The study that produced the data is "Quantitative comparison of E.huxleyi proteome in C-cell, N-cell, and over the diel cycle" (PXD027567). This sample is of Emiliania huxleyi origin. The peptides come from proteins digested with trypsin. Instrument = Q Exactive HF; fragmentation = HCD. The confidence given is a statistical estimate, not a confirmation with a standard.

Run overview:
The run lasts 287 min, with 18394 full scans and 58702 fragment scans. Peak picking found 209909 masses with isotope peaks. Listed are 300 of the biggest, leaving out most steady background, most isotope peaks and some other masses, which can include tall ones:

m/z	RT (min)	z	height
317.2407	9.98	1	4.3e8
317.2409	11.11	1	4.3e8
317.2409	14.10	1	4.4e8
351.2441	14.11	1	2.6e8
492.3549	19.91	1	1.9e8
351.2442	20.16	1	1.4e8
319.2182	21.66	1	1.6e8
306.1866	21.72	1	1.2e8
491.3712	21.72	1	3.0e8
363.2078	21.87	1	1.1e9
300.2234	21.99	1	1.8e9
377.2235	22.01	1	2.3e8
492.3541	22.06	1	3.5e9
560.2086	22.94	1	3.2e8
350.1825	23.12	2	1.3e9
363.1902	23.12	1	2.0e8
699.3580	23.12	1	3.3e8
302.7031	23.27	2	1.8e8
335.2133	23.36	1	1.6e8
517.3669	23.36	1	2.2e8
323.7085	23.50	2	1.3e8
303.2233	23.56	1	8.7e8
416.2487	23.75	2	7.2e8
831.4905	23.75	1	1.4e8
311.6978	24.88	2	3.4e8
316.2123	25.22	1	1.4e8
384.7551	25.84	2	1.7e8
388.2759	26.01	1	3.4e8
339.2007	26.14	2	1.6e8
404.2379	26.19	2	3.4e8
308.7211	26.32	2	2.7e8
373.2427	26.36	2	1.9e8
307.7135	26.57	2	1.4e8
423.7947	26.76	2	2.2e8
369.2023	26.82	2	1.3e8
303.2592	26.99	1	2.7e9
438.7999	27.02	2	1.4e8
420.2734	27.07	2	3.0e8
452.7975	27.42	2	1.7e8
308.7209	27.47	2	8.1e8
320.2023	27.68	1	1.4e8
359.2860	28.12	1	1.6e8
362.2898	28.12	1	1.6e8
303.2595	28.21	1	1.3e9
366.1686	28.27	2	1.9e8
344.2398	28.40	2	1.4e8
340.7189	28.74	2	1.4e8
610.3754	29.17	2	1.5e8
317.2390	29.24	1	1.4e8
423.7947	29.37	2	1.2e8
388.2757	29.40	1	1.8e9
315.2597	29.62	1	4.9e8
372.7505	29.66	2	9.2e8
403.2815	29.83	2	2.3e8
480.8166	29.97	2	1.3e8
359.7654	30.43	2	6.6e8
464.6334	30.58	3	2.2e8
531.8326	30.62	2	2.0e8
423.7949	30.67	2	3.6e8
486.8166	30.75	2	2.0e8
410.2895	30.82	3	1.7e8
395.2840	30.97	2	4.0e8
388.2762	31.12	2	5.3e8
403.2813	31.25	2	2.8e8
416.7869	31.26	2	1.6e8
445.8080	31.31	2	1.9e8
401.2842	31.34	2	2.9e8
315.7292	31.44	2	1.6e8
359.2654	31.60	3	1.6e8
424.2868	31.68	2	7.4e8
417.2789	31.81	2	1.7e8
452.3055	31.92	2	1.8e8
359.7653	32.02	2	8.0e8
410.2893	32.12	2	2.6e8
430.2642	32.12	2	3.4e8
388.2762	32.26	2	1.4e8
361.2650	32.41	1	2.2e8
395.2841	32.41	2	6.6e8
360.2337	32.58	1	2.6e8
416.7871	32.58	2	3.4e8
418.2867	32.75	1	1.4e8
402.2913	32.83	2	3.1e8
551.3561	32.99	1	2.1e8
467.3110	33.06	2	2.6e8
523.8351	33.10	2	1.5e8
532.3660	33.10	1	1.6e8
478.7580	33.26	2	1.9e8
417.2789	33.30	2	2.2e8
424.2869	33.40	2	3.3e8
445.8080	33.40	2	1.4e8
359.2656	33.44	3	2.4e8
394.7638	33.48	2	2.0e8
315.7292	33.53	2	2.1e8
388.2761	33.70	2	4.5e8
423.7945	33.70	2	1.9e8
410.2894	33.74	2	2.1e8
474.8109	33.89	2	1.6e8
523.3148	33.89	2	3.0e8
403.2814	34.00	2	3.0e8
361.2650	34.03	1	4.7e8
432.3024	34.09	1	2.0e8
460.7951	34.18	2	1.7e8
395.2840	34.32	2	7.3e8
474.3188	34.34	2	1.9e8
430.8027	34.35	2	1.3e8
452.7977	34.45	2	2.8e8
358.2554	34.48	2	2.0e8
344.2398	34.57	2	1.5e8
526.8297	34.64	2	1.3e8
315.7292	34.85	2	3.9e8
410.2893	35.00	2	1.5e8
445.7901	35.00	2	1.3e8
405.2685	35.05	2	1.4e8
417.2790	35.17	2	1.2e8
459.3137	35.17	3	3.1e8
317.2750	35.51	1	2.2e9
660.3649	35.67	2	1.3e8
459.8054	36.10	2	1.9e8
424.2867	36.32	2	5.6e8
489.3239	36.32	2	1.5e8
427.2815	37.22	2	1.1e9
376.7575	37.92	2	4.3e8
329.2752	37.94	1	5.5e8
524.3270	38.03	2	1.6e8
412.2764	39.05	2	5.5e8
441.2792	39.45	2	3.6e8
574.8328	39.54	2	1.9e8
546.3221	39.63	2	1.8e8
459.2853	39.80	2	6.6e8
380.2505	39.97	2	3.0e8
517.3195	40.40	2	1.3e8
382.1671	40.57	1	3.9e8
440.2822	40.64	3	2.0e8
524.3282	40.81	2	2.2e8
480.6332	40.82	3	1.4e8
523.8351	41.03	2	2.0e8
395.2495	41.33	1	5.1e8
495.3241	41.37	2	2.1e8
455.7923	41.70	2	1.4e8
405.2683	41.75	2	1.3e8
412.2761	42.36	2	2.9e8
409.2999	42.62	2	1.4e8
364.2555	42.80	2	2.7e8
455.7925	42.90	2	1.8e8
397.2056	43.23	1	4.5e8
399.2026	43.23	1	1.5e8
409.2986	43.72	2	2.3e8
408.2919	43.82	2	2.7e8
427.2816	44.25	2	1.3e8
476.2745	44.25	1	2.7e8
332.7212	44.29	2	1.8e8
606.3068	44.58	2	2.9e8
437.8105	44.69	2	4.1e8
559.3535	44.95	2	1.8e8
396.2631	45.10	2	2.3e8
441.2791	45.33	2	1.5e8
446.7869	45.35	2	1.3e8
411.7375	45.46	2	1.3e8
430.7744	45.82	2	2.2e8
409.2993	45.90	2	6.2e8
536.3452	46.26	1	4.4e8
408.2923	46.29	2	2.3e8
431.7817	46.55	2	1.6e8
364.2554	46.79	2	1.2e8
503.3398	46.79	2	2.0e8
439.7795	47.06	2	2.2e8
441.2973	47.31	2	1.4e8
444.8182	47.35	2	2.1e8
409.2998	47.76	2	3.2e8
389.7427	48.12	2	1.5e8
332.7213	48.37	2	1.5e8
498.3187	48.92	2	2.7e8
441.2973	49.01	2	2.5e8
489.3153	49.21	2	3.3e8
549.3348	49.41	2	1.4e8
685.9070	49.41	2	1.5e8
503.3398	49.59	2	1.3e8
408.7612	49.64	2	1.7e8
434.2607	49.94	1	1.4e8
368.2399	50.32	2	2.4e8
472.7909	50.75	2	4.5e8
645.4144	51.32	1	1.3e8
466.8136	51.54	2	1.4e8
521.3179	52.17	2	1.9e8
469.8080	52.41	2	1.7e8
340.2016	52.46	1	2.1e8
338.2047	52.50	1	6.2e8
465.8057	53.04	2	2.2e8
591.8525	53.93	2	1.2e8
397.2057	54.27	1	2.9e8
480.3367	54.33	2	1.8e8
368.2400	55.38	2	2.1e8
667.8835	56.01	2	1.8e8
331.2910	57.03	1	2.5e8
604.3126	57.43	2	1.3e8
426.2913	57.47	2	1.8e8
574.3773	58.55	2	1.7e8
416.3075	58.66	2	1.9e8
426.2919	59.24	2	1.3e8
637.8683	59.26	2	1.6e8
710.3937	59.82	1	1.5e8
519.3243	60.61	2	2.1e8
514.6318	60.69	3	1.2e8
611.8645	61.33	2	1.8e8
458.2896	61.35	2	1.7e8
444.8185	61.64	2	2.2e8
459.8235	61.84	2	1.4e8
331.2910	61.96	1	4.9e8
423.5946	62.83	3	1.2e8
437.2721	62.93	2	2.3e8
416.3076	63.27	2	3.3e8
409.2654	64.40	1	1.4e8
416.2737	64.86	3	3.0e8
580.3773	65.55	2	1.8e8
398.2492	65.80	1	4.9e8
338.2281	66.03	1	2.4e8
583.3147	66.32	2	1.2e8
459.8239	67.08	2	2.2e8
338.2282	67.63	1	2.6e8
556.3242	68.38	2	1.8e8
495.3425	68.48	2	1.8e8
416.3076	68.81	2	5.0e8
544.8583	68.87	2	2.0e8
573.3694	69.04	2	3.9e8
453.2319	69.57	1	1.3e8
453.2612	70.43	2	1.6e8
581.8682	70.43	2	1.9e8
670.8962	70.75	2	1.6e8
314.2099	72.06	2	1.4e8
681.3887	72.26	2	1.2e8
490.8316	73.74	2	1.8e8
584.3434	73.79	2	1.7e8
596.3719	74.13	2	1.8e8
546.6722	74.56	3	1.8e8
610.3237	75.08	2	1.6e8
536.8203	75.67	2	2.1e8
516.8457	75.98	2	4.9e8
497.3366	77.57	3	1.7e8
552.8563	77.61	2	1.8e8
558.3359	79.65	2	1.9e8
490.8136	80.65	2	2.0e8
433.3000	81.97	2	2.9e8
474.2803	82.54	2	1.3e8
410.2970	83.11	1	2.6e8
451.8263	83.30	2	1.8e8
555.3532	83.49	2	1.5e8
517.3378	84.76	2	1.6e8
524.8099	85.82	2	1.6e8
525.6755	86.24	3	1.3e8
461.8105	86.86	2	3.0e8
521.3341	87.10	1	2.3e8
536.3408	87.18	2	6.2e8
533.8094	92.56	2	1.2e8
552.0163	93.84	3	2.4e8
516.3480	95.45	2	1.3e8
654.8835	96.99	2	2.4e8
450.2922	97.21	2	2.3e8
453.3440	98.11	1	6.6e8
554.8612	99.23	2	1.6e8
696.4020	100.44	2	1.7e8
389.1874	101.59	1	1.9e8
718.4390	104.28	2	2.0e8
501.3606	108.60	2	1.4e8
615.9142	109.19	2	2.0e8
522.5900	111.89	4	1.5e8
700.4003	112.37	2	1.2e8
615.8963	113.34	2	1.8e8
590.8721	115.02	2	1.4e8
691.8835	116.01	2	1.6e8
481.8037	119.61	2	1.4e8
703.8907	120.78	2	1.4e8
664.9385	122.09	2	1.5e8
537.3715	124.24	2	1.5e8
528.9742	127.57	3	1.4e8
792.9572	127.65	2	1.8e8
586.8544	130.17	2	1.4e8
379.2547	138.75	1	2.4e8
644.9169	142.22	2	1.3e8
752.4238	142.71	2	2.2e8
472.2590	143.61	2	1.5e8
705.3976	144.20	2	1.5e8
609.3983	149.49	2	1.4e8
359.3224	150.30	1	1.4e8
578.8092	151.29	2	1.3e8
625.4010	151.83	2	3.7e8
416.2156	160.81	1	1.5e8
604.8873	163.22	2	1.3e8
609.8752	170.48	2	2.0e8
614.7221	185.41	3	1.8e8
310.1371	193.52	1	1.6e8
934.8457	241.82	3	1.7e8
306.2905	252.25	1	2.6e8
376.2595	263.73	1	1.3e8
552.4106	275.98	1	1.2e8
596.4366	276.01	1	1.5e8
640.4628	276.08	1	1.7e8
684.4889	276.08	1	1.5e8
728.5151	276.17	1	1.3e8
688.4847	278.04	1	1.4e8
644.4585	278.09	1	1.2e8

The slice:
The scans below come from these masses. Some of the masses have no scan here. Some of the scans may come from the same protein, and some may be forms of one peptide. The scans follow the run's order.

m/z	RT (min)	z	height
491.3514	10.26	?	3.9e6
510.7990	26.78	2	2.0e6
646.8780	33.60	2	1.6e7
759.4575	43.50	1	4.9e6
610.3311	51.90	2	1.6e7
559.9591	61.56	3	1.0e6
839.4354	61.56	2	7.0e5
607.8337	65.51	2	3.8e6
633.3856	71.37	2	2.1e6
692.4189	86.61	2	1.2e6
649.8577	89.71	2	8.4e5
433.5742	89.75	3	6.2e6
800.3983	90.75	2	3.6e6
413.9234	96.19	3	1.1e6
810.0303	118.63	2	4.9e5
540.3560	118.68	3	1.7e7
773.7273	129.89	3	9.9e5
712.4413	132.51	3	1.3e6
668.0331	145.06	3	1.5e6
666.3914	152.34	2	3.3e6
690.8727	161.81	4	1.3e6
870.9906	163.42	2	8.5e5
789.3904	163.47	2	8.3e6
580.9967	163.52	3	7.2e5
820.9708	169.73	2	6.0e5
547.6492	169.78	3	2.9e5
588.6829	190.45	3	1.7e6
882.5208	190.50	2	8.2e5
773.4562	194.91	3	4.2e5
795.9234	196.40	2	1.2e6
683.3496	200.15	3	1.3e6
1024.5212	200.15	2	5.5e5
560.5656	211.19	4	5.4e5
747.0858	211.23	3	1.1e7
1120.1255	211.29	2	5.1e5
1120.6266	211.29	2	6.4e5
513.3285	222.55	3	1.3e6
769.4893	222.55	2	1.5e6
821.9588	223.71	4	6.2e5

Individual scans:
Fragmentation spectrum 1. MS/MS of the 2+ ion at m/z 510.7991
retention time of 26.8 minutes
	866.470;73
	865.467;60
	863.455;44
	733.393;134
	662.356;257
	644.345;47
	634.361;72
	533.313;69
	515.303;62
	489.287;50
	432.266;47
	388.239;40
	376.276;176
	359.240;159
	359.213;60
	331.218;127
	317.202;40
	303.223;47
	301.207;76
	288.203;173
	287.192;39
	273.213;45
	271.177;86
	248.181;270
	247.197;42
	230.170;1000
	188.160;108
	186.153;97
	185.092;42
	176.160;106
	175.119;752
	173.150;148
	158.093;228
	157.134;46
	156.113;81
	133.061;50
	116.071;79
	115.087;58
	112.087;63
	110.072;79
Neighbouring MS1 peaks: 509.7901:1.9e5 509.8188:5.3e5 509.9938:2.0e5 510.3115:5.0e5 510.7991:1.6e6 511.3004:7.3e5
Match: [+229.1629]-TTTEALR [99%]
From: Uncharacterized protein (EHUX00137_LOCUS13862, A0A7S3W9T8)
Marked peaks: imm R-NH3 112.087; y1-NH3 158.093; y1 175.119; whole tag 230.170; y2-NH3 271.177; y2 288.203; a1 303.223; b1 331.218; y3 359.240; b2 432.266; b3-H2O 515.303; b3 533.313; a4 634.361; b4-H2O 644.345; b4 662.356; b5 733.393

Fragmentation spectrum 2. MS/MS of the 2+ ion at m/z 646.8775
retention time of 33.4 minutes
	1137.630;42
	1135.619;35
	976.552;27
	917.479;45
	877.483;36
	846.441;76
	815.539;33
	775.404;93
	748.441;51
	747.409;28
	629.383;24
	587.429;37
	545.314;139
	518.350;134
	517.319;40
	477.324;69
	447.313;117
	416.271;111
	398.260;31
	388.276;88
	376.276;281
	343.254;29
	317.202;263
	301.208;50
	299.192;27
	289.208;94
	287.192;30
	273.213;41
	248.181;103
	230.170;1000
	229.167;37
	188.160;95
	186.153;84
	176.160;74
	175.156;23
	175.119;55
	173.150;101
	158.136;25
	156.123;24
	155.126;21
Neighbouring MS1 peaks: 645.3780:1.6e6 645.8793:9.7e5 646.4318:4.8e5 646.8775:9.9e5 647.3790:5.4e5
Match: [+229.1629]-SVETEAAK[+229.1629] [99%]
From: Rab family GTPase (Rab1a-1, R1B3E1)
Marked peaks: whole tag 230.170; a1 289.208; b1 317.202; y1 376.276; a2 388.276; b2-H2O 398.260; b2 416.271; y2 447.313; a3 517.319; y3 518.350; b3 545.314; y4-H2O 629.383; a5 747.409; y5 748.441; b5 775.404; b6 846.441; y6 877.483; b7 917.479; y7 976.552

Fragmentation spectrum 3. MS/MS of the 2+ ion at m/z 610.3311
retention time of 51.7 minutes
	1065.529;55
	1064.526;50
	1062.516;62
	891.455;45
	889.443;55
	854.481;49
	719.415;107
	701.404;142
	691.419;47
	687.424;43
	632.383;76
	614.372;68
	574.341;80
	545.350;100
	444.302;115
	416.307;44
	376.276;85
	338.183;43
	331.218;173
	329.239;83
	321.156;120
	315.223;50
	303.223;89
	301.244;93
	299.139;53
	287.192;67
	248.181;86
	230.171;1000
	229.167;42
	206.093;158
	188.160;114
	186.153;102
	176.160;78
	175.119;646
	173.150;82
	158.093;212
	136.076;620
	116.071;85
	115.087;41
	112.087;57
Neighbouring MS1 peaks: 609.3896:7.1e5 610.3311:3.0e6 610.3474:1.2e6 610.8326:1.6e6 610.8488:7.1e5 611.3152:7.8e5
Match: [+229.1629]-TITSSYYR [65%] or [+229.1629]-TLTSSYYR [30%]
I/L variants: identical fragment masses.
From: Rab family GTPase (Rab1a-1, R1B3E1)
Marked peaks (best match): imm R-NH3 112.087; imm Y 136.076; y1-NH3 158.093; y1 175.119; whole tag 230.171; a1 303.223; y2-NH3 321.156; b1 331.218; y2 338.183; a2 416.307; b2 444.302; b3 545.350; b4-H2O 614.372; b4 632.383; a5 691.419; b5-H2O 701.404; b5 719.415; y7 889.443

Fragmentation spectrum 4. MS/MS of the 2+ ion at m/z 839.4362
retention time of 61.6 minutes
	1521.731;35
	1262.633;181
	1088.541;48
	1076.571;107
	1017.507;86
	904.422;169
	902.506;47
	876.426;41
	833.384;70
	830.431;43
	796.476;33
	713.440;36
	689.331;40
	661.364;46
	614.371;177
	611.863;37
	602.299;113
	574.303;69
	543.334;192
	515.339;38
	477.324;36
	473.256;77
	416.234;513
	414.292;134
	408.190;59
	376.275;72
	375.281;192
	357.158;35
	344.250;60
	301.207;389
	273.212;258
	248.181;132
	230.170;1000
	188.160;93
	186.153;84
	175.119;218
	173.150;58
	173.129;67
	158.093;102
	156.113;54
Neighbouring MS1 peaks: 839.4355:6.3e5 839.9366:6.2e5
Match: [+229.1629]-ADGESSGALAGGTSLR [99%]
From: Uncharacterized protein (EHUX00137_LOCUS13862, A0A7S3W9T8)
Marked peaks: y1-NH3 158.093; y1 175.119; whole tag 230.170; a1 273.212; b1 301.207; b2 416.234; b3 473.256; a4 574.303; b4 602.299; y7 661.364; b5 689.331; prec-H2O++ 830.431; b7 833.384; a8 876.426; y10 902.506; b8 904.422; b9 1017.507; y12 1076.571; b10 1088.541; y14 1262.633

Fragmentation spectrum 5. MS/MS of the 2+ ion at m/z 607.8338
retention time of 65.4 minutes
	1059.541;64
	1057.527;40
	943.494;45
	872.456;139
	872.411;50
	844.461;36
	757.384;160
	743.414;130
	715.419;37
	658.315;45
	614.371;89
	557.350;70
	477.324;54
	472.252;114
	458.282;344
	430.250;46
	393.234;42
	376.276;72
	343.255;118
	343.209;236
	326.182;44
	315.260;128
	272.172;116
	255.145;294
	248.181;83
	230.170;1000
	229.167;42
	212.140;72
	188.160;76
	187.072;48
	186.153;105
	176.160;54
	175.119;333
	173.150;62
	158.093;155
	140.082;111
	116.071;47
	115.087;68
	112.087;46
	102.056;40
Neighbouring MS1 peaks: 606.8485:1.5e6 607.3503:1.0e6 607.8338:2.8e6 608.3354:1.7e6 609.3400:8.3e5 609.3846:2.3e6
Match: [+229.1629]-IDVGEEAPR [99%]
From: tRNA-binding domain-containing protein (EMIHUDRAFT_208172, R1CEB5)
Marked peaks: imm E 102.056; imm R-NH3 112.087; y1-NH3 158.093; y1 175.119; internal GE 187.072; whole tag 230.170; y2-NH3 255.145; y2 272.172; a1 315.260; y3-NH3 326.182; y3 343.209; b1 343.255; b2 458.282; y4 472.252; b3 557.350; b4 614.371; y6 658.315; a5 715.419; b5 743.414; y7 757.384; a6 844.461; y8 872.411; b6 872.456; b7 943.494

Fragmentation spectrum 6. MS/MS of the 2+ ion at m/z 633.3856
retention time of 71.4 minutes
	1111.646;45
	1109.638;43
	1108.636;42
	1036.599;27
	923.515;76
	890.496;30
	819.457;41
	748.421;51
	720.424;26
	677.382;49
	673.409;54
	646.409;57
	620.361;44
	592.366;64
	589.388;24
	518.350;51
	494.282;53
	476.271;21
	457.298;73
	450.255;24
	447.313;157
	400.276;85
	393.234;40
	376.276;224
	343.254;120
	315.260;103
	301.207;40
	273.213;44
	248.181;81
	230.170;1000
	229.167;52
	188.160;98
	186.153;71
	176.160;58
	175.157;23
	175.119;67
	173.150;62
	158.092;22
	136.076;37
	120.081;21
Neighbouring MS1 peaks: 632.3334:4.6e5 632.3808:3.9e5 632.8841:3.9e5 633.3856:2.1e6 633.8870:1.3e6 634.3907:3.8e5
Match: [+229.1629]-LGGYGAAAK[+229.1629] [99%]
From: Uncharacterized protein (EHUX00137_LOCUS13862, A0A7S3W9T8)
Marked peaks: imm Y 136.076; whole tag 230.170; a1 315.260; b1 343.254; y1 376.276; b2 400.276; y2 447.313; b3 457.298; y3 518.350; y4 589.388; a4 592.366; b4 620.361; y5 646.409; b5 677.382; a6 720.424; b6 748.421; b7 819.457; b8 890.496; y8 923.515

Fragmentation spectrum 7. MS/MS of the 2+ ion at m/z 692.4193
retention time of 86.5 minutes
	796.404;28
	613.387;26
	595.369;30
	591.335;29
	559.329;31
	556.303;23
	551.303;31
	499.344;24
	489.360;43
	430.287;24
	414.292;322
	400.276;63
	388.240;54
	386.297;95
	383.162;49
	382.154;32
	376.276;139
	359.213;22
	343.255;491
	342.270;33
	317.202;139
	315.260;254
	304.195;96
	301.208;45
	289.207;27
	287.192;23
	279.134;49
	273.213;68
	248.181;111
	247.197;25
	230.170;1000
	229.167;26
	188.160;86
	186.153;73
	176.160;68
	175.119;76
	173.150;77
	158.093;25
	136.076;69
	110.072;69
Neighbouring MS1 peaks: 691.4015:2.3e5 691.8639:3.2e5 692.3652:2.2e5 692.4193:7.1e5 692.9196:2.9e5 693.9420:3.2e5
Match: [+229.1629]-SAYTSGVLK[+229.1629] [90%]
From: Uncharacterized protein (EHUX00137_LOCUS13862, A0A7S3W9T8)
Marked peaks: imm Y 136.076; whole tag 230.170; a1 289.207; b1 317.202; y1 376.276; b2 388.240; y2 489.360; b3 551.303; b6 796.404

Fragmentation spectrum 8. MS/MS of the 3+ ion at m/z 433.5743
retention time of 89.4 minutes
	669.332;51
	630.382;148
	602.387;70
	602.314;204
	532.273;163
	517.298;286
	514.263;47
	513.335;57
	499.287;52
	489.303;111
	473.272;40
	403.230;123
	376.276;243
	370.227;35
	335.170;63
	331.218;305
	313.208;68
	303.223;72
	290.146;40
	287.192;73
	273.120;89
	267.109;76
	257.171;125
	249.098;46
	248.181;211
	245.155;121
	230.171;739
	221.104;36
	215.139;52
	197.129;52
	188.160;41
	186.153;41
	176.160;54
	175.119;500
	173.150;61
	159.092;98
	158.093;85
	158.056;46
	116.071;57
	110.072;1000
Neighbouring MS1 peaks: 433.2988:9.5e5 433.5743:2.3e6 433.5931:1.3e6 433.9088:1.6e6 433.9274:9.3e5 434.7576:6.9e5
Match: [+229.1629]-TWLHEIDR [99%]
From: Rab family GTPase (Rab1a-1, R1B3E1)
Marked peaks: imm H 110.072; y1-NH3 158.093; imm W 159.092; y1 175.119; whole tag 230.171; internal HE-H2O 249.098; internal HE 267.109; y2-NH3 273.120; y2 290.146; a1 303.223; b1 331.218; y5++ 335.170; y3 403.230; a2 489.303; b2-H2O 499.287; y4-H2O 514.263; b2 517.298; y4 532.273; a3 602.387; b3 630.382; y5 669.332

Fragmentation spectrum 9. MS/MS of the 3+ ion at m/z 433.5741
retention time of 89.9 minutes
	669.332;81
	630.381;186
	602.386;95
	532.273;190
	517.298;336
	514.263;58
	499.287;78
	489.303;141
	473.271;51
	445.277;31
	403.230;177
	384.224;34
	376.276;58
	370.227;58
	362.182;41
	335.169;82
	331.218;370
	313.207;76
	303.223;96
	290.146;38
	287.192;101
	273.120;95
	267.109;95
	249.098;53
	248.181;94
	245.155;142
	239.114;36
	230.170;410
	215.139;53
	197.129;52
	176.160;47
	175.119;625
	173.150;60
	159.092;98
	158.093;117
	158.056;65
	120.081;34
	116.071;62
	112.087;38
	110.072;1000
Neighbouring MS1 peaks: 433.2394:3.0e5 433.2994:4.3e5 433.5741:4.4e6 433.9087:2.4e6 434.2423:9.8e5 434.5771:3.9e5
The same precursor as scan 8. Shared peaks include scan 8's b2, b3, y1, y2, y3, y4, y5 and y5++.
Match: [+229.1629]-TWLHEIDR [99%]
From: Rab family GTPase (Rab1a-1, R1B3E1)
Marked peaks: imm H 110.072; imm R-NH3 112.087; y1-NH3 158.093; imm W 159.092; y1 175.119; whole tag 230.170; internal HE-CO 239.114; internal HE-H2O 249.098; internal HE 267.109; y2-NH3 273.120; y2 290.146; a1 303.223; b1 331.218; y5++ 335.169; b4++ 384.224; y3 403.230; a2 489.303; b2-H2O 499.287; y4-H2O 514.263; b2 517.298; y4 532.273; a3 602.386; b3 630.381; y5 669.332

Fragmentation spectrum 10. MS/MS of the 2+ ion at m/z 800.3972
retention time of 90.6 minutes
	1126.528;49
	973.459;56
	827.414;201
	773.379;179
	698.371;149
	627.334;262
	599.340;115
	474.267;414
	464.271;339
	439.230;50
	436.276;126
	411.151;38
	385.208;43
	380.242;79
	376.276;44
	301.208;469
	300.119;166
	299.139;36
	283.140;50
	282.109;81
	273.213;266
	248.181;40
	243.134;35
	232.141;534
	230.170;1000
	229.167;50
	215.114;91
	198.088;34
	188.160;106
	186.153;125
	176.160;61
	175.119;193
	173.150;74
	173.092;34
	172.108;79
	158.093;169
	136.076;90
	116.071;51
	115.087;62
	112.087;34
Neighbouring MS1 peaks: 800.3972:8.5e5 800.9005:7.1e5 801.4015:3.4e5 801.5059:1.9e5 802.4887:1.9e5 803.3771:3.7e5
Match: [+229.1629]-AYYAEPSDLEGR [99%]
From: tRNA-binding domain-containing protein (EMIHUDRAFT_208172, R1CEB5)
Marked peaks: imm R-NH3 112.087; imm Y 136.076; y1-NH3 158.093; y1 175.119; y2-NH3 215.114; whole tag 230.170; y2 232.141; internal LE 243.134; a1 273.213; internal PSD-H2O 282.109; internal PSD 300.119; b1 301.208; a2 436.276; b2 464.271; y4 474.267; a3 599.340; b3 627.334; b4 698.371; y7 773.379; b5 827.414; y9 973.459; b8 1126.528

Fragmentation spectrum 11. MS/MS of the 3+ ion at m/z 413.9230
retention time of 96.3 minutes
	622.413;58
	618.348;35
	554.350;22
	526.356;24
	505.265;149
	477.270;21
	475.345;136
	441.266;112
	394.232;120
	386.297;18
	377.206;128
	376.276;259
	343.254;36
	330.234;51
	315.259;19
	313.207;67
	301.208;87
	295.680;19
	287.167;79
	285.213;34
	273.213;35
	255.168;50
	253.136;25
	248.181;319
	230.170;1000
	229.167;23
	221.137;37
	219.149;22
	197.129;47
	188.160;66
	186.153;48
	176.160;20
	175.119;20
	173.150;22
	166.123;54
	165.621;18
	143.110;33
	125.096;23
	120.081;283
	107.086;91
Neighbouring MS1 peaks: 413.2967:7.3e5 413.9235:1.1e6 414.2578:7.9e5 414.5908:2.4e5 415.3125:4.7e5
Match: [+229.1629]-SMGIFVK[+229.1629] [65%]
From: Uncharacterized protein (EMIHUDRAFT_108292, R1DZQ7), if the peptide is right
Marked peaks: imm F 120.081; whole tag 230.170; y1 376.276; y2 475.345; a3 477.270; b3 505.265; b4 618.348; y3 622.413

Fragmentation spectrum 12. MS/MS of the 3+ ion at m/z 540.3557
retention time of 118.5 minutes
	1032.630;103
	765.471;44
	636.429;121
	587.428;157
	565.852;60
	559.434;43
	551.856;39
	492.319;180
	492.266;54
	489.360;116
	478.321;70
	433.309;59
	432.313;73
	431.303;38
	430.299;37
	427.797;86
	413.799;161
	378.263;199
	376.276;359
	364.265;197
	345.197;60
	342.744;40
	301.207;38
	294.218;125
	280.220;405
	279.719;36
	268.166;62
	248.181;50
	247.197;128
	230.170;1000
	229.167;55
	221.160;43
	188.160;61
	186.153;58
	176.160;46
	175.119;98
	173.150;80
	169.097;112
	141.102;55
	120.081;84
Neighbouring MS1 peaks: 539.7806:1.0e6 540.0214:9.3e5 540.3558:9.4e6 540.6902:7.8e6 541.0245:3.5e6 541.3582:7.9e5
Match: [+229.1629]-K[+229.1629]PAVEFIK[+229.1629] [99%]
From: Uncharacterized protein (EMIHUDRAFT_225045, R1DQG3)
Marked peaks: imm F 120.081; whole tag 230.170; internal PAV 268.166; b1++ 294.218; b2++ 342.744; y1 376.276; b3++ 378.263; b4++ 427.797; y2 489.360; b5++ 492.319; a1 559.434; b6++ 565.852; b1 587.428; y3 636.429; y4 765.471; y7 1032.630

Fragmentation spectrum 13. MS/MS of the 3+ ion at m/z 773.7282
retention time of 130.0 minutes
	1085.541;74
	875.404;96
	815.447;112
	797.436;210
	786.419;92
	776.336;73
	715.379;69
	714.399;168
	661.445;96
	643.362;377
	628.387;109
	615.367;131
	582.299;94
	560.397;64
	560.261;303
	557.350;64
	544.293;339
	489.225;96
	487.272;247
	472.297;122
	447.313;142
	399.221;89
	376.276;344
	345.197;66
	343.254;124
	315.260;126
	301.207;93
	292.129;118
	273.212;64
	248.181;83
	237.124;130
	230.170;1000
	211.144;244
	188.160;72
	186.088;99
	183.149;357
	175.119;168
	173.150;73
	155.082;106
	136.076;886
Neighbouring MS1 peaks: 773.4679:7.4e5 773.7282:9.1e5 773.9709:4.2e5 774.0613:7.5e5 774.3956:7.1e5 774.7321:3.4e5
Match: [+229.1629]-AADGVATYQGAPLVTDAGPC[+57.0215]R [99%]
From: tRNA-binding domain-containing protein (EMIHUDRAFT_208172, R1CEB5)
Marked peaks: imm Y 136.076; internal GP 155.082; y1 175.119; internal PL-CO 183.149; internal QG 186.088; internal PL 211.144; whole tag 230.170; a1 273.212; internal YQ 292.129; b1 301.207; b3 487.272; y4 489.225; b4 544.293; y5 560.261; a5 615.367; b5 643.362; b6 714.399; y7 776.336; b7-H2O 797.436; b7 815.447; y8 875.404; y10 1085.541
Likely interfering peptide: [+229.1629]-IENEAVTLAK[+229.1629] (2+), giving y1 376.276; y2 447.313; b2 472.297; y3 560.397; y4 661.445; b4 715.379; b5 786.419

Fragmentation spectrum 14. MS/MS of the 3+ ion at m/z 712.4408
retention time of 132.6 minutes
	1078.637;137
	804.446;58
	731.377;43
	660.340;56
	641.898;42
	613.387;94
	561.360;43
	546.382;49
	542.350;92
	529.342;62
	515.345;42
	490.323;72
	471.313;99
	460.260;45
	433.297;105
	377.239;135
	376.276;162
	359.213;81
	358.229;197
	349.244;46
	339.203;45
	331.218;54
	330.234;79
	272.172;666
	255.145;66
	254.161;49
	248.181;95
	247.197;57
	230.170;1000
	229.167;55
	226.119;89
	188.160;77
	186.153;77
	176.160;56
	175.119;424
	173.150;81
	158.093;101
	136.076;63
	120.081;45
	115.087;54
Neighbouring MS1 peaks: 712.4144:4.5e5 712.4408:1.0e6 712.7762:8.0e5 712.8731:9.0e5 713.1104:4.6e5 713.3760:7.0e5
Match: [+229.1629]-QLAASK[+229.1629]PAGAPQLVGLR [90%]
From: Uncharacterized protein (EHUX00137_LOCUS13862, A0A7S3W9T8)
Marked peaks: y1-NH3 158.093; y1 175.119; internal PAG 226.119; whole tag 230.170; a1 330.234; internal PQL 339.203; b1 358.229; b2 471.313; b6++ 529.342; b3 542.350; b4 613.387; b9++ 641.898; y11 1078.637

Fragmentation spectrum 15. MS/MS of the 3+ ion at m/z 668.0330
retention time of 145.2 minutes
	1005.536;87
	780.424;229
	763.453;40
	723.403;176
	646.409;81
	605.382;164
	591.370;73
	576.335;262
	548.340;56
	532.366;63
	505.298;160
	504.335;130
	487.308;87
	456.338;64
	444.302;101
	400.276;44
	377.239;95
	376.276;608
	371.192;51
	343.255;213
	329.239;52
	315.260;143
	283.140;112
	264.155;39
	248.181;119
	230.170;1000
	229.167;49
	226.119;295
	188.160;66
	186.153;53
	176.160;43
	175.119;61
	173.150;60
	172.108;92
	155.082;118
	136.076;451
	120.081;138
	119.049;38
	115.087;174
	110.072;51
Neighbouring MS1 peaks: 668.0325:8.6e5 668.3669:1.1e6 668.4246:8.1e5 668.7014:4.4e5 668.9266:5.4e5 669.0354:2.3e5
Match: [+229.1629]-FQAFGPQYASATQK[+229.1629] [99%]
From: Uncharacterized protein (EHUX00137_LOCUS2699, A0A7S3VYG6)
Marked peaks: imm F 120.081; imm Y 136.076; internal GP 155.082; internal PQ 226.119; whole tag 230.170; internal GPQ 283.140; y1 376.276; b1 377.239; y2-NH3 487.308; y2 504.335; b2 505.298; a3 548.340; b3 576.335; y3 605.382; b4 723.403; y5 763.453; b5 780.424; b7 1005.536

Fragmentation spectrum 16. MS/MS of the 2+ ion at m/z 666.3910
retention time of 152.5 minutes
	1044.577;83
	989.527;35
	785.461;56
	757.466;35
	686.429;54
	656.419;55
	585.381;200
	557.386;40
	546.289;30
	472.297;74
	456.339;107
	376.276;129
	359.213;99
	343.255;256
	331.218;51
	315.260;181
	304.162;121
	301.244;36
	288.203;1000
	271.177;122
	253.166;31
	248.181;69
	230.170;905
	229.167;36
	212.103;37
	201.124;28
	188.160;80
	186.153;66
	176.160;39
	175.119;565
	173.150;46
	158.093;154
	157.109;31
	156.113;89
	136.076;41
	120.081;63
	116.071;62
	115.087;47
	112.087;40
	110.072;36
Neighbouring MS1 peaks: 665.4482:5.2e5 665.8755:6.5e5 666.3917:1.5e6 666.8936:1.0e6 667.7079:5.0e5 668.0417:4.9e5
Match: [+229.1629]-LLETATADLR [99%]
From: tRNA-binding domain-containing protein (EMIHUDRAFT_208172, R1CEB5)
Marked peaks: imm R-NH3 112.087; y1-H2O 157.109; y1-NH3 158.093; y1 175.119; whole tag 230.170; y2-NH3 271.177; y2 288.203; a1 315.260; b1 343.255; b2 456.339; a3 557.386; b3 585.381; b4 686.429; b5 757.466; y9 989.527; b8 1044.577

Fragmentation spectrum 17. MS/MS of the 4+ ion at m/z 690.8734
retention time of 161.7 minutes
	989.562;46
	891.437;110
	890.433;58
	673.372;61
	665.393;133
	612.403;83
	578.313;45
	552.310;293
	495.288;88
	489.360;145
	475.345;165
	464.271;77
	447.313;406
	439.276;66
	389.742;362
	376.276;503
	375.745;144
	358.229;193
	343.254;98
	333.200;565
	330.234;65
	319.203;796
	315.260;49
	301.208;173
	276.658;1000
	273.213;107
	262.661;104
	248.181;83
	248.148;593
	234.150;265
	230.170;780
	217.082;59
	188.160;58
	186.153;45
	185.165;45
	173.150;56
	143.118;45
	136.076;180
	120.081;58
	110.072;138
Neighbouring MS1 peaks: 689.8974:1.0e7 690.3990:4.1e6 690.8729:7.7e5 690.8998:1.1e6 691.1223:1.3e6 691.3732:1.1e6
Match: [+229.1629]-GAHGIIVVYDTTDAETFEHVK[+229.1629] [99%]
From: Rab family GTPase (Rab1a-1, R1B3E1)
Marked peaks: imm H 110.072; imm F 120.081; imm Y 136.076; internal DT 217.082; whole tag 230.170; b3++ 248.148; b4++ 276.658; a2 330.234; b5++ 333.200; b2 358.229; y1 376.276; b6++ 389.742; b7++ 439.276; y2 475.345; b3 495.288; b4 552.310; y3 612.403; b5 665.393; y6 989.562

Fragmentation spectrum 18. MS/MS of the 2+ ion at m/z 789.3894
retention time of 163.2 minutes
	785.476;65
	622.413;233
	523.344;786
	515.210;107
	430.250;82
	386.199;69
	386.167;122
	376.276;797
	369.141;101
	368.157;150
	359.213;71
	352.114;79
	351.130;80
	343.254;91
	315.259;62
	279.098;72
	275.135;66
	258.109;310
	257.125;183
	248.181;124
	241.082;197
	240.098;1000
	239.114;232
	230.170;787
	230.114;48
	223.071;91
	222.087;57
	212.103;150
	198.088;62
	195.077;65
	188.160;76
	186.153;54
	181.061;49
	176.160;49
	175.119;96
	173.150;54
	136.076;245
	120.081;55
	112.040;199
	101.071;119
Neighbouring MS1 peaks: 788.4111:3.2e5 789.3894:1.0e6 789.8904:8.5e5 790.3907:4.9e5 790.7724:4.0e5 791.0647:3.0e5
Match: [+42.0106]-SQQEYDYVFK[+229.1629] [99%]
From: Rab family GTPase (Rab1a-1, R1B3E1)
Marked peaks: imm Q 101.071; imm F 120.081; imm Y 136.076; a2 230.114; whole tag 230.170; b2-H2O 240.098; b2-NH3 241.082; internal QQ 257.125; b2 258.109; internal YD 279.098; b3-H2O 368.157; b3-NH3 369.141; y1 376.276; b3 386.167; b4 515.210; y2 523.344; y3 622.413; y4 785.476

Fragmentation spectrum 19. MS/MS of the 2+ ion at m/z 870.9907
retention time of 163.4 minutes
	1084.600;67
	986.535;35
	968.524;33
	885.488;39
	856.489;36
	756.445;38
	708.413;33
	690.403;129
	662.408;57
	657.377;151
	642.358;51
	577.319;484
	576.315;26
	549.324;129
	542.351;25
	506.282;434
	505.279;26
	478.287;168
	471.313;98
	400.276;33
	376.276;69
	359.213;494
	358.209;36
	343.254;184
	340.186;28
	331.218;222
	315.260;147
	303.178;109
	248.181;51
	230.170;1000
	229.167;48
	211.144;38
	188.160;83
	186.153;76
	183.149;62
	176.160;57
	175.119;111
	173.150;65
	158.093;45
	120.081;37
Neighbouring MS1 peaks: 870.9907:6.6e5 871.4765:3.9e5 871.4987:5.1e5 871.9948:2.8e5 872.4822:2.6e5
Match: [+229.1629]-IQADVETLPLEGAR [99%]
From: Uncharacterized protein (EHUX00137_LOCUS13862, A0A7S3W9T8)
Marked peaks: y1-NH3 158.093; y1 175.119; whole tag 230.170; y3 303.178; a1 315.260; internal PLE 340.186; b1 343.254; b2 471.313; b3 542.351; y6 642.358; b4 657.377; b5 756.445; y8 856.489; b6 885.488; b7-H2O 968.524; b7 986.535; y10 1084.600

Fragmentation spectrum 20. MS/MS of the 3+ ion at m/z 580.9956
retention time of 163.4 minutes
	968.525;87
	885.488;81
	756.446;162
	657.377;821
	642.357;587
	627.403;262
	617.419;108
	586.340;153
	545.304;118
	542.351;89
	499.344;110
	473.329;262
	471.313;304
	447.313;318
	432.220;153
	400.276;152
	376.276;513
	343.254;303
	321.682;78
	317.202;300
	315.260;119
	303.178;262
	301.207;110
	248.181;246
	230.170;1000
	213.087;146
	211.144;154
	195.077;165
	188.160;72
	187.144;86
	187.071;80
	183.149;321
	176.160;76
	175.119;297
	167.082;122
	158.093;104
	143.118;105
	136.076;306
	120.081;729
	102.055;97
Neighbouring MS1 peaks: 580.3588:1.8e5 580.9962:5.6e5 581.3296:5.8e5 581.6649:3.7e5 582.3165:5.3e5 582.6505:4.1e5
The same neutral mass as scan 19, in a different charge state and at about the same time. Shared peaks include that scan's b2, b3, b4, b5, b6, y1, y3 and y6.
Match: [+229.1629]-IQADVETLPLEGAR [99%]
From: Uncharacterized protein (EHUX00137_LOCUS13862, A0A7S3W9T8)
Marked peaks: imm E 102.055; y1-NH3 158.093; y1 175.119; whole tag 230.170; y3 303.178; a1 315.260; y6++ 321.682; b1 343.254; y4 432.220; b2 471.313; b3 542.351; y5 545.304; y6 642.357; b4 657.377; b5 756.446; b6 885.488; b7-H2O 968.525

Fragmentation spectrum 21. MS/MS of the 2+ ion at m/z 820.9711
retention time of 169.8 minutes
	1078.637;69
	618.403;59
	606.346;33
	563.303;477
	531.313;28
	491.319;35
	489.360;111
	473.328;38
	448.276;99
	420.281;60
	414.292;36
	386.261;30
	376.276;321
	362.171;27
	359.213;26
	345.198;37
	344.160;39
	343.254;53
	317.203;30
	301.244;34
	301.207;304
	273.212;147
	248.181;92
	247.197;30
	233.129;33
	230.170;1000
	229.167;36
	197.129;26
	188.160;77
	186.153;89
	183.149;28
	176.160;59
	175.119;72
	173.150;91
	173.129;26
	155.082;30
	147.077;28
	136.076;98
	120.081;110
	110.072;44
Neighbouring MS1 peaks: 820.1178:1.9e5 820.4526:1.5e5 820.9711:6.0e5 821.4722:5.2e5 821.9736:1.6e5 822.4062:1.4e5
Match: [+229.1629]-AFDPYTVEIK[+229.1629] [99%]
From: Pre-mRNA-splicing factor SYF2 (EMIHUDRAFT_66090, R1E1B9)
Marked peaks: imm F 120.081; imm Y 136.076; whole tag 230.170; a1 273.212; b1 301.207; internal PYT-H2O 344.160; internal PYT 362.171; y1 376.276; a2 420.281; b2 448.276; y2 489.360; y7-NH3++ 531.313; b3 563.303; y3 618.403; y7 1078.637

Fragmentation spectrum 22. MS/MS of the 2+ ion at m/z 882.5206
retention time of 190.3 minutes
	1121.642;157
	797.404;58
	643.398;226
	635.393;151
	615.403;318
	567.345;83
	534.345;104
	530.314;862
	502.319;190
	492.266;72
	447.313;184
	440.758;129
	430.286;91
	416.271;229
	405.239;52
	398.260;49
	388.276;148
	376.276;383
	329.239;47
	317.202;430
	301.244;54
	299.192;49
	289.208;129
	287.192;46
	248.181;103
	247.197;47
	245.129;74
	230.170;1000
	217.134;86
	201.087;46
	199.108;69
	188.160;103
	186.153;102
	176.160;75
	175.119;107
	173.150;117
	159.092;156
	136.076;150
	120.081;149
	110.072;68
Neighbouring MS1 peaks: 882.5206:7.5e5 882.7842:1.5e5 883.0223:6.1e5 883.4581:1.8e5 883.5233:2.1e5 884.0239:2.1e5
Match: [+229.1629]-SVNIPFLETSAK[+229.1629] [99%]
From: Rab family GTPase (Rab1a-1, R1B3E1)
Marked peaks: imm F 120.081; internal PF-CO 217.134; whole tag 230.170; internal PF 245.129; a1 289.208; b1 317.202; y1 376.276; a2 388.276; b2-H2O 398.260; b2 416.271; y2-NH3 430.286; y2 447.313; a3 502.319; b3 530.314; y3 534.345; a4 615.403; y4 635.393; b4 643.398; y8 1121.642

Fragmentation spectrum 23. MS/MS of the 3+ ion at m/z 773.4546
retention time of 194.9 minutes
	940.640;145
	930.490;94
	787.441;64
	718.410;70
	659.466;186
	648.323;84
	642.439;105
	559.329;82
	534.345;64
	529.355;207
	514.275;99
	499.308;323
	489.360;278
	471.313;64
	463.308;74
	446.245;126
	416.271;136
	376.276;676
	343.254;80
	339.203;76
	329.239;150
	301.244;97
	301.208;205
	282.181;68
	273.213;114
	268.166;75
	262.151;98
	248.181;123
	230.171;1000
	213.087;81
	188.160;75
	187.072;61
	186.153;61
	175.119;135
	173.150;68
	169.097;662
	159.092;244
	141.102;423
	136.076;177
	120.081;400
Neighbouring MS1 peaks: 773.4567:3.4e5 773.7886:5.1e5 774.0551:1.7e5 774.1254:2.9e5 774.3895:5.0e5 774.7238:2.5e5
Match: [+229.1629]-APTPGTGGGGEPAVPALGLLK[+229.1629] [90%]
From: a variant or close relative of Uncharacterized protein (EHUX00137_LOCUS13862, A0A7S3W9T8)
Marked peaks: whole tag 230.171; internal PAV 268.166; a1 273.213; internal PAL 282.181; b1 301.208; internal AVPA 339.203; y1 376.276; a3 471.313; y2 489.360; b3 499.308; y4-NH3 642.439; y4 659.466; y7 940.640

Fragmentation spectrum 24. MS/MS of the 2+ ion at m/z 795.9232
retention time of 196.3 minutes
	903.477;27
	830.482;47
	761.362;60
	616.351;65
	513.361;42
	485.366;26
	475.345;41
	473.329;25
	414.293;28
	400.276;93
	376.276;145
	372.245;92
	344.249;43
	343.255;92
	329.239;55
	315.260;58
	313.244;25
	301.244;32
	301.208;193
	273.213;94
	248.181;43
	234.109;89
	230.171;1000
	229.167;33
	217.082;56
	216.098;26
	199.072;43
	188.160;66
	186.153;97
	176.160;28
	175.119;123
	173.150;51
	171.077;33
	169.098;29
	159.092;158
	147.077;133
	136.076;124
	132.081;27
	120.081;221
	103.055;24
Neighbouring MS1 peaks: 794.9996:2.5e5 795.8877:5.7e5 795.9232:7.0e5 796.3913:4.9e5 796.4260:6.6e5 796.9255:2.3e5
Match: [+229.1629]-LGITTDFFYER [75%]
From: Uncharacterized protein (EHUX00137_LOCUS13862, A0A7S3W9T8), if the peptide is right
Marked peaks: imm F 120.081; imm Y 136.076; y1 175.119; whole tag 230.171; a1 315.260; b1 343.255; b2 400.276; a3 485.366; b3 513.361; y5 761.362; b6 830.482

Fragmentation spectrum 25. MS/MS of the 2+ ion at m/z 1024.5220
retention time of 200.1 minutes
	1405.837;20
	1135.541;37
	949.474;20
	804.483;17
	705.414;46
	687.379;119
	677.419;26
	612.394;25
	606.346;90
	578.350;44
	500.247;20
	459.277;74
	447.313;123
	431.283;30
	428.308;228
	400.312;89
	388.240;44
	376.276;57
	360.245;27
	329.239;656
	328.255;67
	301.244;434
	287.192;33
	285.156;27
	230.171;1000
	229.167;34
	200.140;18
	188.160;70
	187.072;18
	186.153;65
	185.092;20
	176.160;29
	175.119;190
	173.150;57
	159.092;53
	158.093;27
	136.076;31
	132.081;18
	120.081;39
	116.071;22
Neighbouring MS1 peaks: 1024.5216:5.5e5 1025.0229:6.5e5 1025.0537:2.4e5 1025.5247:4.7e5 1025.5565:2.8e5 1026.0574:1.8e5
Match: [+229.1629]-VVPSWDGEFDAVNLDR [90%]
From: Uncharacterized protein (EHUX00137_LOCUS13862, A0A7S3W9T8)
Marked peaks: imm F 120.081; y1-NH3 158.093; imm W 159.092; y1 175.119; internal PS 185.092; internal GE 187.072; whole tag 230.171; internal AVN 285.156; a1 301.244; b1 329.239; a2 400.312; b2 428.308; y4-NH3 500.247; b4 612.394; y6 687.379; y8 949.474; y10 1135.541

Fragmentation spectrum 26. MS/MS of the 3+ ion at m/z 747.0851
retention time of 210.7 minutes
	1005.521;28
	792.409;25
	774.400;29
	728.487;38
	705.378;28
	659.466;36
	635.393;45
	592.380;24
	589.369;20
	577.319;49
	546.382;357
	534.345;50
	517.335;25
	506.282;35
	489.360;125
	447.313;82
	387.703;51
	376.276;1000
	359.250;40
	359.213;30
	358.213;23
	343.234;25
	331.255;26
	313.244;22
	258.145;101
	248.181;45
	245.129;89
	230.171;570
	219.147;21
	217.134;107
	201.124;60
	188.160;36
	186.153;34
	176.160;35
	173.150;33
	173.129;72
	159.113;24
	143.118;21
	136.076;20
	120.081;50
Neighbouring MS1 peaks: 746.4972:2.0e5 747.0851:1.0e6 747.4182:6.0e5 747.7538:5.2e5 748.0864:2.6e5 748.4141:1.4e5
Against scan 22, the neutral mass is about 475.21 Da heavier. The peaks in common include that scan's y1, y2, y3 and y4. Moved by the same mass: that scan's b1 to 792.409 (b5 here), b3 to 1005.521 (b7 here).
Match: [+229.1629]-EFAQSVNIPFLETSAK[+229.1629] [99%]
From: Rab family GTPase (Rab1a-1, R1B3E1)
Marked peaks: imm F 120.081; internal PF-CO 217.134; whole tag 230.171; internal PF 245.129; internal IPF 358.213; b1 359.213; y1-NH3 359.250; y1 376.276; y2 447.313; b2 506.282; y3 534.345; b3 577.319; y4 635.393; b4 705.378; b5-H2O 774.400; b5 792.409; b7 1005.521

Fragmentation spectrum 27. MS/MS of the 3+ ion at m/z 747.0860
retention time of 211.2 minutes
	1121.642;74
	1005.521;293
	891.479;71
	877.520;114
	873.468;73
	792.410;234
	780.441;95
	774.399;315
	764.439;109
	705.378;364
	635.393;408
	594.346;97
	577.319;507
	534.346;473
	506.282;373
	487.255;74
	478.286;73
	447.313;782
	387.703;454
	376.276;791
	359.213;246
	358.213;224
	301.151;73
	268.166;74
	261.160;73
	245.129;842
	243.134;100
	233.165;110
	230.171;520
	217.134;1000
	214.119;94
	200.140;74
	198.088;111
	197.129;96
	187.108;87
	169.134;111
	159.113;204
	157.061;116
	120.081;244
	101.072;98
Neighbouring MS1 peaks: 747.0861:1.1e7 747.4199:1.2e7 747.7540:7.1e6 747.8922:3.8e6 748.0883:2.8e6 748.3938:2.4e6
Same precursor as scan 26. The peaks in common include scan 26's b3, b4, b5, b7, y1, y2, y3 and y4.
Match: [+229.1629]-EFAQSVNIPFLETSAK[+229.1629] [99%]
From: Rab family GTPase (Rab1a-1, R1B3E1)
Marked peaks: imm Q 101.072; imm F 120.081; internal SV-CO 159.113; internal SV 187.108; internal VN 214.119; internal PF-CO 217.134; whole tag 230.171; internal FL-CO 233.165; internal LE 243.134; internal PF 245.129; internal FL 261.160; internal SVN 301.151; internal IPF 358.213; b1 359.213; y1 376.276; y2 447.313; a2 478.286; internal PFLE 487.255; b2 506.282; y3 534.346; b3 577.319; y4 635.393; b4 705.378; y5 764.439; b5-H2O 774.399; b5 792.410; b6-H2O 873.468; y6 877.520; b6 891.479; b7 1005.521; y8 1121.642

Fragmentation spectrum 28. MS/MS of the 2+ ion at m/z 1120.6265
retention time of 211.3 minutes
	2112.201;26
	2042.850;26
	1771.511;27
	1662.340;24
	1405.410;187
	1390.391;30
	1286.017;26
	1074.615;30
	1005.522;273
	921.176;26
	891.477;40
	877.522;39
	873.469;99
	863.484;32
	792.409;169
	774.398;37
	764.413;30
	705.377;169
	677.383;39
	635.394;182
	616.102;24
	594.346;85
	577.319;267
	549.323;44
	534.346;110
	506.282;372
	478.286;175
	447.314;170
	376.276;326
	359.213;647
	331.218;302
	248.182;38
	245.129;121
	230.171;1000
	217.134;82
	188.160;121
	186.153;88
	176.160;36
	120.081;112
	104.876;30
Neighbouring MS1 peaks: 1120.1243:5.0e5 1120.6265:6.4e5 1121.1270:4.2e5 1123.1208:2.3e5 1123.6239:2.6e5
Match: [+229.1629]-EFAQSVNIPFLETSAK[+229.1629] isolated at M+1 [99%]
From: Rab family GTPase (Rab1a-1, R1B3E1)
Marked peaks: imm F 120.081; internal PF-CO 217.134; whole tag 230.171; internal PF 245.129; a1 331.218; b1 359.213; y1 376.276; y2 447.314; a2 478.286; b2 506.282; y3 534.346; a3 549.323; b3 577.319; y4 635.394; a4 677.383; b4 705.377; a5 764.413; b5-H2O 774.398; b5 792.409; a6 863.484; b6-H2O 873.469; y6 877.522; b6 891.477; b7 1005.522

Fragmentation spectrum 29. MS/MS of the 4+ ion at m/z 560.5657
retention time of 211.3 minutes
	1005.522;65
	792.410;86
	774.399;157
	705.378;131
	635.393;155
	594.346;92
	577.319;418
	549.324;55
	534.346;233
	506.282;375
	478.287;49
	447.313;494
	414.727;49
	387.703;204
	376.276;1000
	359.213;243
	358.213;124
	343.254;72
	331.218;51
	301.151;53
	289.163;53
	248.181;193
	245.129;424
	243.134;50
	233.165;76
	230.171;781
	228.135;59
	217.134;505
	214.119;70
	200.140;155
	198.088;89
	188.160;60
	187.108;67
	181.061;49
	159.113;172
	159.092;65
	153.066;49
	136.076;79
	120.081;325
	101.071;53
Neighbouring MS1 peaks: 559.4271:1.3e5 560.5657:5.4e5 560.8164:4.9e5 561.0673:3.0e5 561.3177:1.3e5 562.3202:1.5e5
The same neutral mass as scan 26, at another charge. Recurring here: scan 26's b3, b4, b5, b7, y1, y2, y3 and y4.
Match: [+229.1629]-EFAQSVNIPFLETSAK[+229.1629] [99%]
From: Rab family GTPase (Rab1a-1, R1B3E1)
Marked peaks: imm Q 101.071; imm F 120.081; internal SV-CO 159.113; internal SV 187.108; internal NI-CO 200.140; internal VN 214.119; internal PF-CO 217.134; internal NI 228.135; whole tag 230.171; internal LE 243.134; internal PF 245.129; internal SVN 301.151; a1 331.218; internal IPF 358.213; b1 359.213; y1 376.276; y2 447.313; a2 478.287; b2 506.282; y3 534.346; a3 549.324; b3 577.319; y4 635.393; b4 705.378; b5-H2O 774.399; b5 792.410; b7 1005.522

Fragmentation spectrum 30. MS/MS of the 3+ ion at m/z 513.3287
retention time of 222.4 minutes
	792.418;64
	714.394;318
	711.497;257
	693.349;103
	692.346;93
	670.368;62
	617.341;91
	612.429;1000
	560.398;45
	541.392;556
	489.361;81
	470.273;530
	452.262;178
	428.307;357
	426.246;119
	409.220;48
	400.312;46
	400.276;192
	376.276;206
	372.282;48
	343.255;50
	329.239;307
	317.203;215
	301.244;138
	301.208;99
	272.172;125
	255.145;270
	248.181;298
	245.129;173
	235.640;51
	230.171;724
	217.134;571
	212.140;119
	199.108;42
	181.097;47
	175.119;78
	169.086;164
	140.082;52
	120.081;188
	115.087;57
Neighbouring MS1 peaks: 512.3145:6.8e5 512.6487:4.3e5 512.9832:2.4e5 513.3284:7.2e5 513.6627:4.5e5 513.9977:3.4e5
Match: [+229.1629]-VVLAVLPFPTPR [99%]
From: Uncharacterized protein (EHUX00137_LOCUS13862, A0A7S3W9T8)
Marked peaks: imm F 120.081; y1 175.119; internal PT-H2O 181.097; internal PT 199.108; internal PF-CO 217.134; whole tag 230.171; y4++ 235.640; internal PF 245.129; y2-NH3 255.145; y2 272.172; a1 301.244; b1 329.239; a2 400.312; b2 428.307; y4-H2O 452.262; y4 470.273; b3 541.392; b4 612.429; y5 617.341; b5 711.497; y6 714.394

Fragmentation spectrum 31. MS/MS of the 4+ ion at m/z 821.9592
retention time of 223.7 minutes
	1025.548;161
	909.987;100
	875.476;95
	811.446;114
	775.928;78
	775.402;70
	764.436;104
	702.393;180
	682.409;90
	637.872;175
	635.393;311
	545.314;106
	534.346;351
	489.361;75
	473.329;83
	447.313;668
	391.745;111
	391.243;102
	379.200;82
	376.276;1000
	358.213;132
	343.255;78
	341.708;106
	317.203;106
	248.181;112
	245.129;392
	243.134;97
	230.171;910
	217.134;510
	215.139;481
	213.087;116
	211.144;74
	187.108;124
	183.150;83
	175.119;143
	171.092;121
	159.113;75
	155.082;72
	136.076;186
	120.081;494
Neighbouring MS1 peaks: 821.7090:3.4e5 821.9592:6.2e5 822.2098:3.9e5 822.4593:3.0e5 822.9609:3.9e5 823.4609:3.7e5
Match: [+229.1629]-SVETEAAK[+229.1629]EFAQSVNIPFLETSAK[+229.1629] isolated at M+1 [99%]
From: Rab family GTPase (Rab1a-1, R1B3E1)
Marked peaks: imm F 120.081; internal SV-CO 159.113; internal IP-CO 183.150; internal SV 187.108; internal IP 211.144; internal LE-CO 215.139; internal PF-CO 217.134; whole tag 230.171; internal LE 243.134; internal PF 245.129; b1 317.203; internal IPF 358.213; y1 376.276; y2 447.313; y3 534.346; b3 545.314; y4 635.393; b8++ 637.872; b9++ 702.393; y5 764.436; b5 775.402; b10++ 775.928; b11++ 811.446; b12++ 875.476; b13-H2O++ 909.987; b15++ 1025.548

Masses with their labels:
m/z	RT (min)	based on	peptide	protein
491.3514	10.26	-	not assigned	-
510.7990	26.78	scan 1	[+229.1629]-TTTEALR	Uncharacterized protein (A0A7S3W9T8)
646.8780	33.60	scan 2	[+229.1629]-SVETEAAK[+229.1629]	Rab1a-1
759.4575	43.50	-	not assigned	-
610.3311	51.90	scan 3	[+229.1629]-TITSSYYR (I or L uncertain)	Rab1a-1
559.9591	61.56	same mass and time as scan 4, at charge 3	[+229.1629]-ADGESSGALAGGTSLR	Uncharacterized protein (A0A7S3W9T8)
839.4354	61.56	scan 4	[+229.1629]-ADGESSGALAGGTSLR	Uncharacterized protein (A0A7S3W9T8)
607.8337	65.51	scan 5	[+229.1629]-IDVGEEAPR	tRNA-binding domain-containing protein (R1CEB5)
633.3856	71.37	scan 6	[+229.1629]-LGGYGAAAK[+229.1629]	Uncharacterized protein (A0A7S3W9T8)
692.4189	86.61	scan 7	[+229.1629]-SAYTSGVLK[+229.1629]	Uncharacterized protein (A0A7S3W9T8)
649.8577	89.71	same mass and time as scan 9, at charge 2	[+229.1629]-TWLHEIDR	Rab1a-1
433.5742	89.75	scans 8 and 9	[+229.1629]-TWLHEIDR	Rab1a-1
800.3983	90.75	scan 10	[+229.1629]-AYYAEPSDLEGR	tRNA-binding domain-containing protein (R1CEB5)
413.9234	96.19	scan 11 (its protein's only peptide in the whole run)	[+229.1629]-SMGIFVK[+229.1629] (uncertain)	Uncharacterized protein (R1DZQ7), if the peptide is right (rests on one peptide)
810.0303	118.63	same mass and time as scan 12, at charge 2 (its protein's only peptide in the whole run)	[+229.1629]-K[+229.1629]PAVEFIK[+229.1629]	Uncharacterized protein (R1DQG3) (rests on one peptide)
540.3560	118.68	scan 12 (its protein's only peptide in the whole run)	[+229.1629]-K[+229.1629]PAVEFIK[+229.1629]	Uncharacterized protein (R1DQG3) (rests on one peptide)
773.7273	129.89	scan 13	[+229.1629]-AADGVATYQGAPLVTDAGPC[+57.0215]R	tRNA-binding domain-containing protein (R1CEB5)
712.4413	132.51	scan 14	[+229.1629]-QLAASK[+229.1629]PAGAPQLVGLR	Uncharacterized protein (A0A7S3W9T8)
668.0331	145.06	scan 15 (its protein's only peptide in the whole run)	[+229.1629]-FQAFGPQYASATQK[+229.1629]	Uncharacterized protein (A0A7S3VYG6) (rests on one peptide)
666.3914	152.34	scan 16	[+229.1629]-LLETATADLR	tRNA-binding domain-containing protein (R1CEB5)
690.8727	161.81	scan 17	[+229.1629]-GAHGIIVVYDTTDAETFEHVK[+229.1629]	Rab1a-1
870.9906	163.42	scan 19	[+229.1629]-IQADVETLPLEGAR	Uncharacterized protein (A0A7S3W9T8)
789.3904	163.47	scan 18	[+42.0106]-SQQEYDYVFK[+229.1629]	Rab1a-1
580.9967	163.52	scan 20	[+229.1629]-IQADVETLPLEGAR	Uncharacterized protein (A0A7S3W9T8)
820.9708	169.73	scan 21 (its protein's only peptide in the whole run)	[+229.1629]-AFDPYTVEIK[+229.1629]	Pre-mRNA-splicing factor SYF2 (R1E1B9) (rests on one peptide)
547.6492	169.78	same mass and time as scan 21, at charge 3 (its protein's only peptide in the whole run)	[+229.1629]-AFDPYTVEIK[+229.1629]	Pre-mRNA-splicing factor SYF2 (R1E1B9) (rests on one peptide)
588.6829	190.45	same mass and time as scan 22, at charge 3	[+229.1629]-SVNIPFLETSAK[+229.1629]	Rab1a-1
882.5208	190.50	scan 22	[+229.1629]-SVNIPFLETSAK[+229.1629]	Rab1a-1
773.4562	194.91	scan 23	[+229.1629]-APTPGTGGGGEPAVPALGLLK[+229.1629]	a variant or close relative of Uncharacterized protein (A0A7S3W9T8)
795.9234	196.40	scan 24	[+229.1629]-LGITTDFFYER (uncertain)	Uncharacterized protein (A0A7S3W9T8), if the peptide is right
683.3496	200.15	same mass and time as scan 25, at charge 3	[+229.1629]-VVPSWDGEFDAVNLDR	Uncharacterized protein (A0A7S3W9T8)
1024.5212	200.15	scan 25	[+229.1629]-VVPSWDGEFDAVNLDR	Uncharacterized protein (A0A7S3W9T8)
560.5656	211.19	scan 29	[+229.1629]-EFAQSVNIPFLETSAK[+229.1629]	Rab1a-1
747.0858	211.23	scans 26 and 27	[+229.1629]-EFAQSVNIPFLETSAK[+229.1629]	Rab1a-1
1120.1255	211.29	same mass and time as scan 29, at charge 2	[+229.1629]-EFAQSVNIPFLETSAK[+229.1629]	Rab1a-1
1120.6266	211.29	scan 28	[+229.1629]-EFAQSVNIPFLETSAK[+229.1629] isolated at M+1	Rab1a-1
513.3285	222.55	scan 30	[+229.1629]-VVLAVLPFPTPR	Uncharacterized protein (A0A7S3W9T8)
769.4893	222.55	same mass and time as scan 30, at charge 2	[+229.1629]-VVLAVLPFPTPR	Uncharacterized protein (A0A7S3W9T8)
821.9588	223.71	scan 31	[+229.1629]-SVETEAAK[+229.1629]EFAQSVNIPFLETSAK[+229.1629] isolated at M+1	Rab1a-1

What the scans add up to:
- Scans 1, 4, 6, 7, 14, 19, 20, 23, 25 and 30: 9 peptides of Uncharacterized protein (EHUX00137_LOCUS13862, A0A7S3W9T8) or of its close relatives. Scan 24 may belong here too.
- Scans 2, 3, 8, 9, 17, 18, 22, 26, 27, 28, 29 and 31: 8 peptides of Rab family GTPase (Rab1a-1, R1B3E1). These scans cover residues 2-11, 73-109 and 131-154 of its 201 residues.
- Scans 5, 10, 13 and 16: 4 peptides of tRNA-binding domain-containing protein (EMIHUDRAFT_208172, R1CEB5). These scans cover residues 32-40, 48-59 and 128-158 of its 168 residues.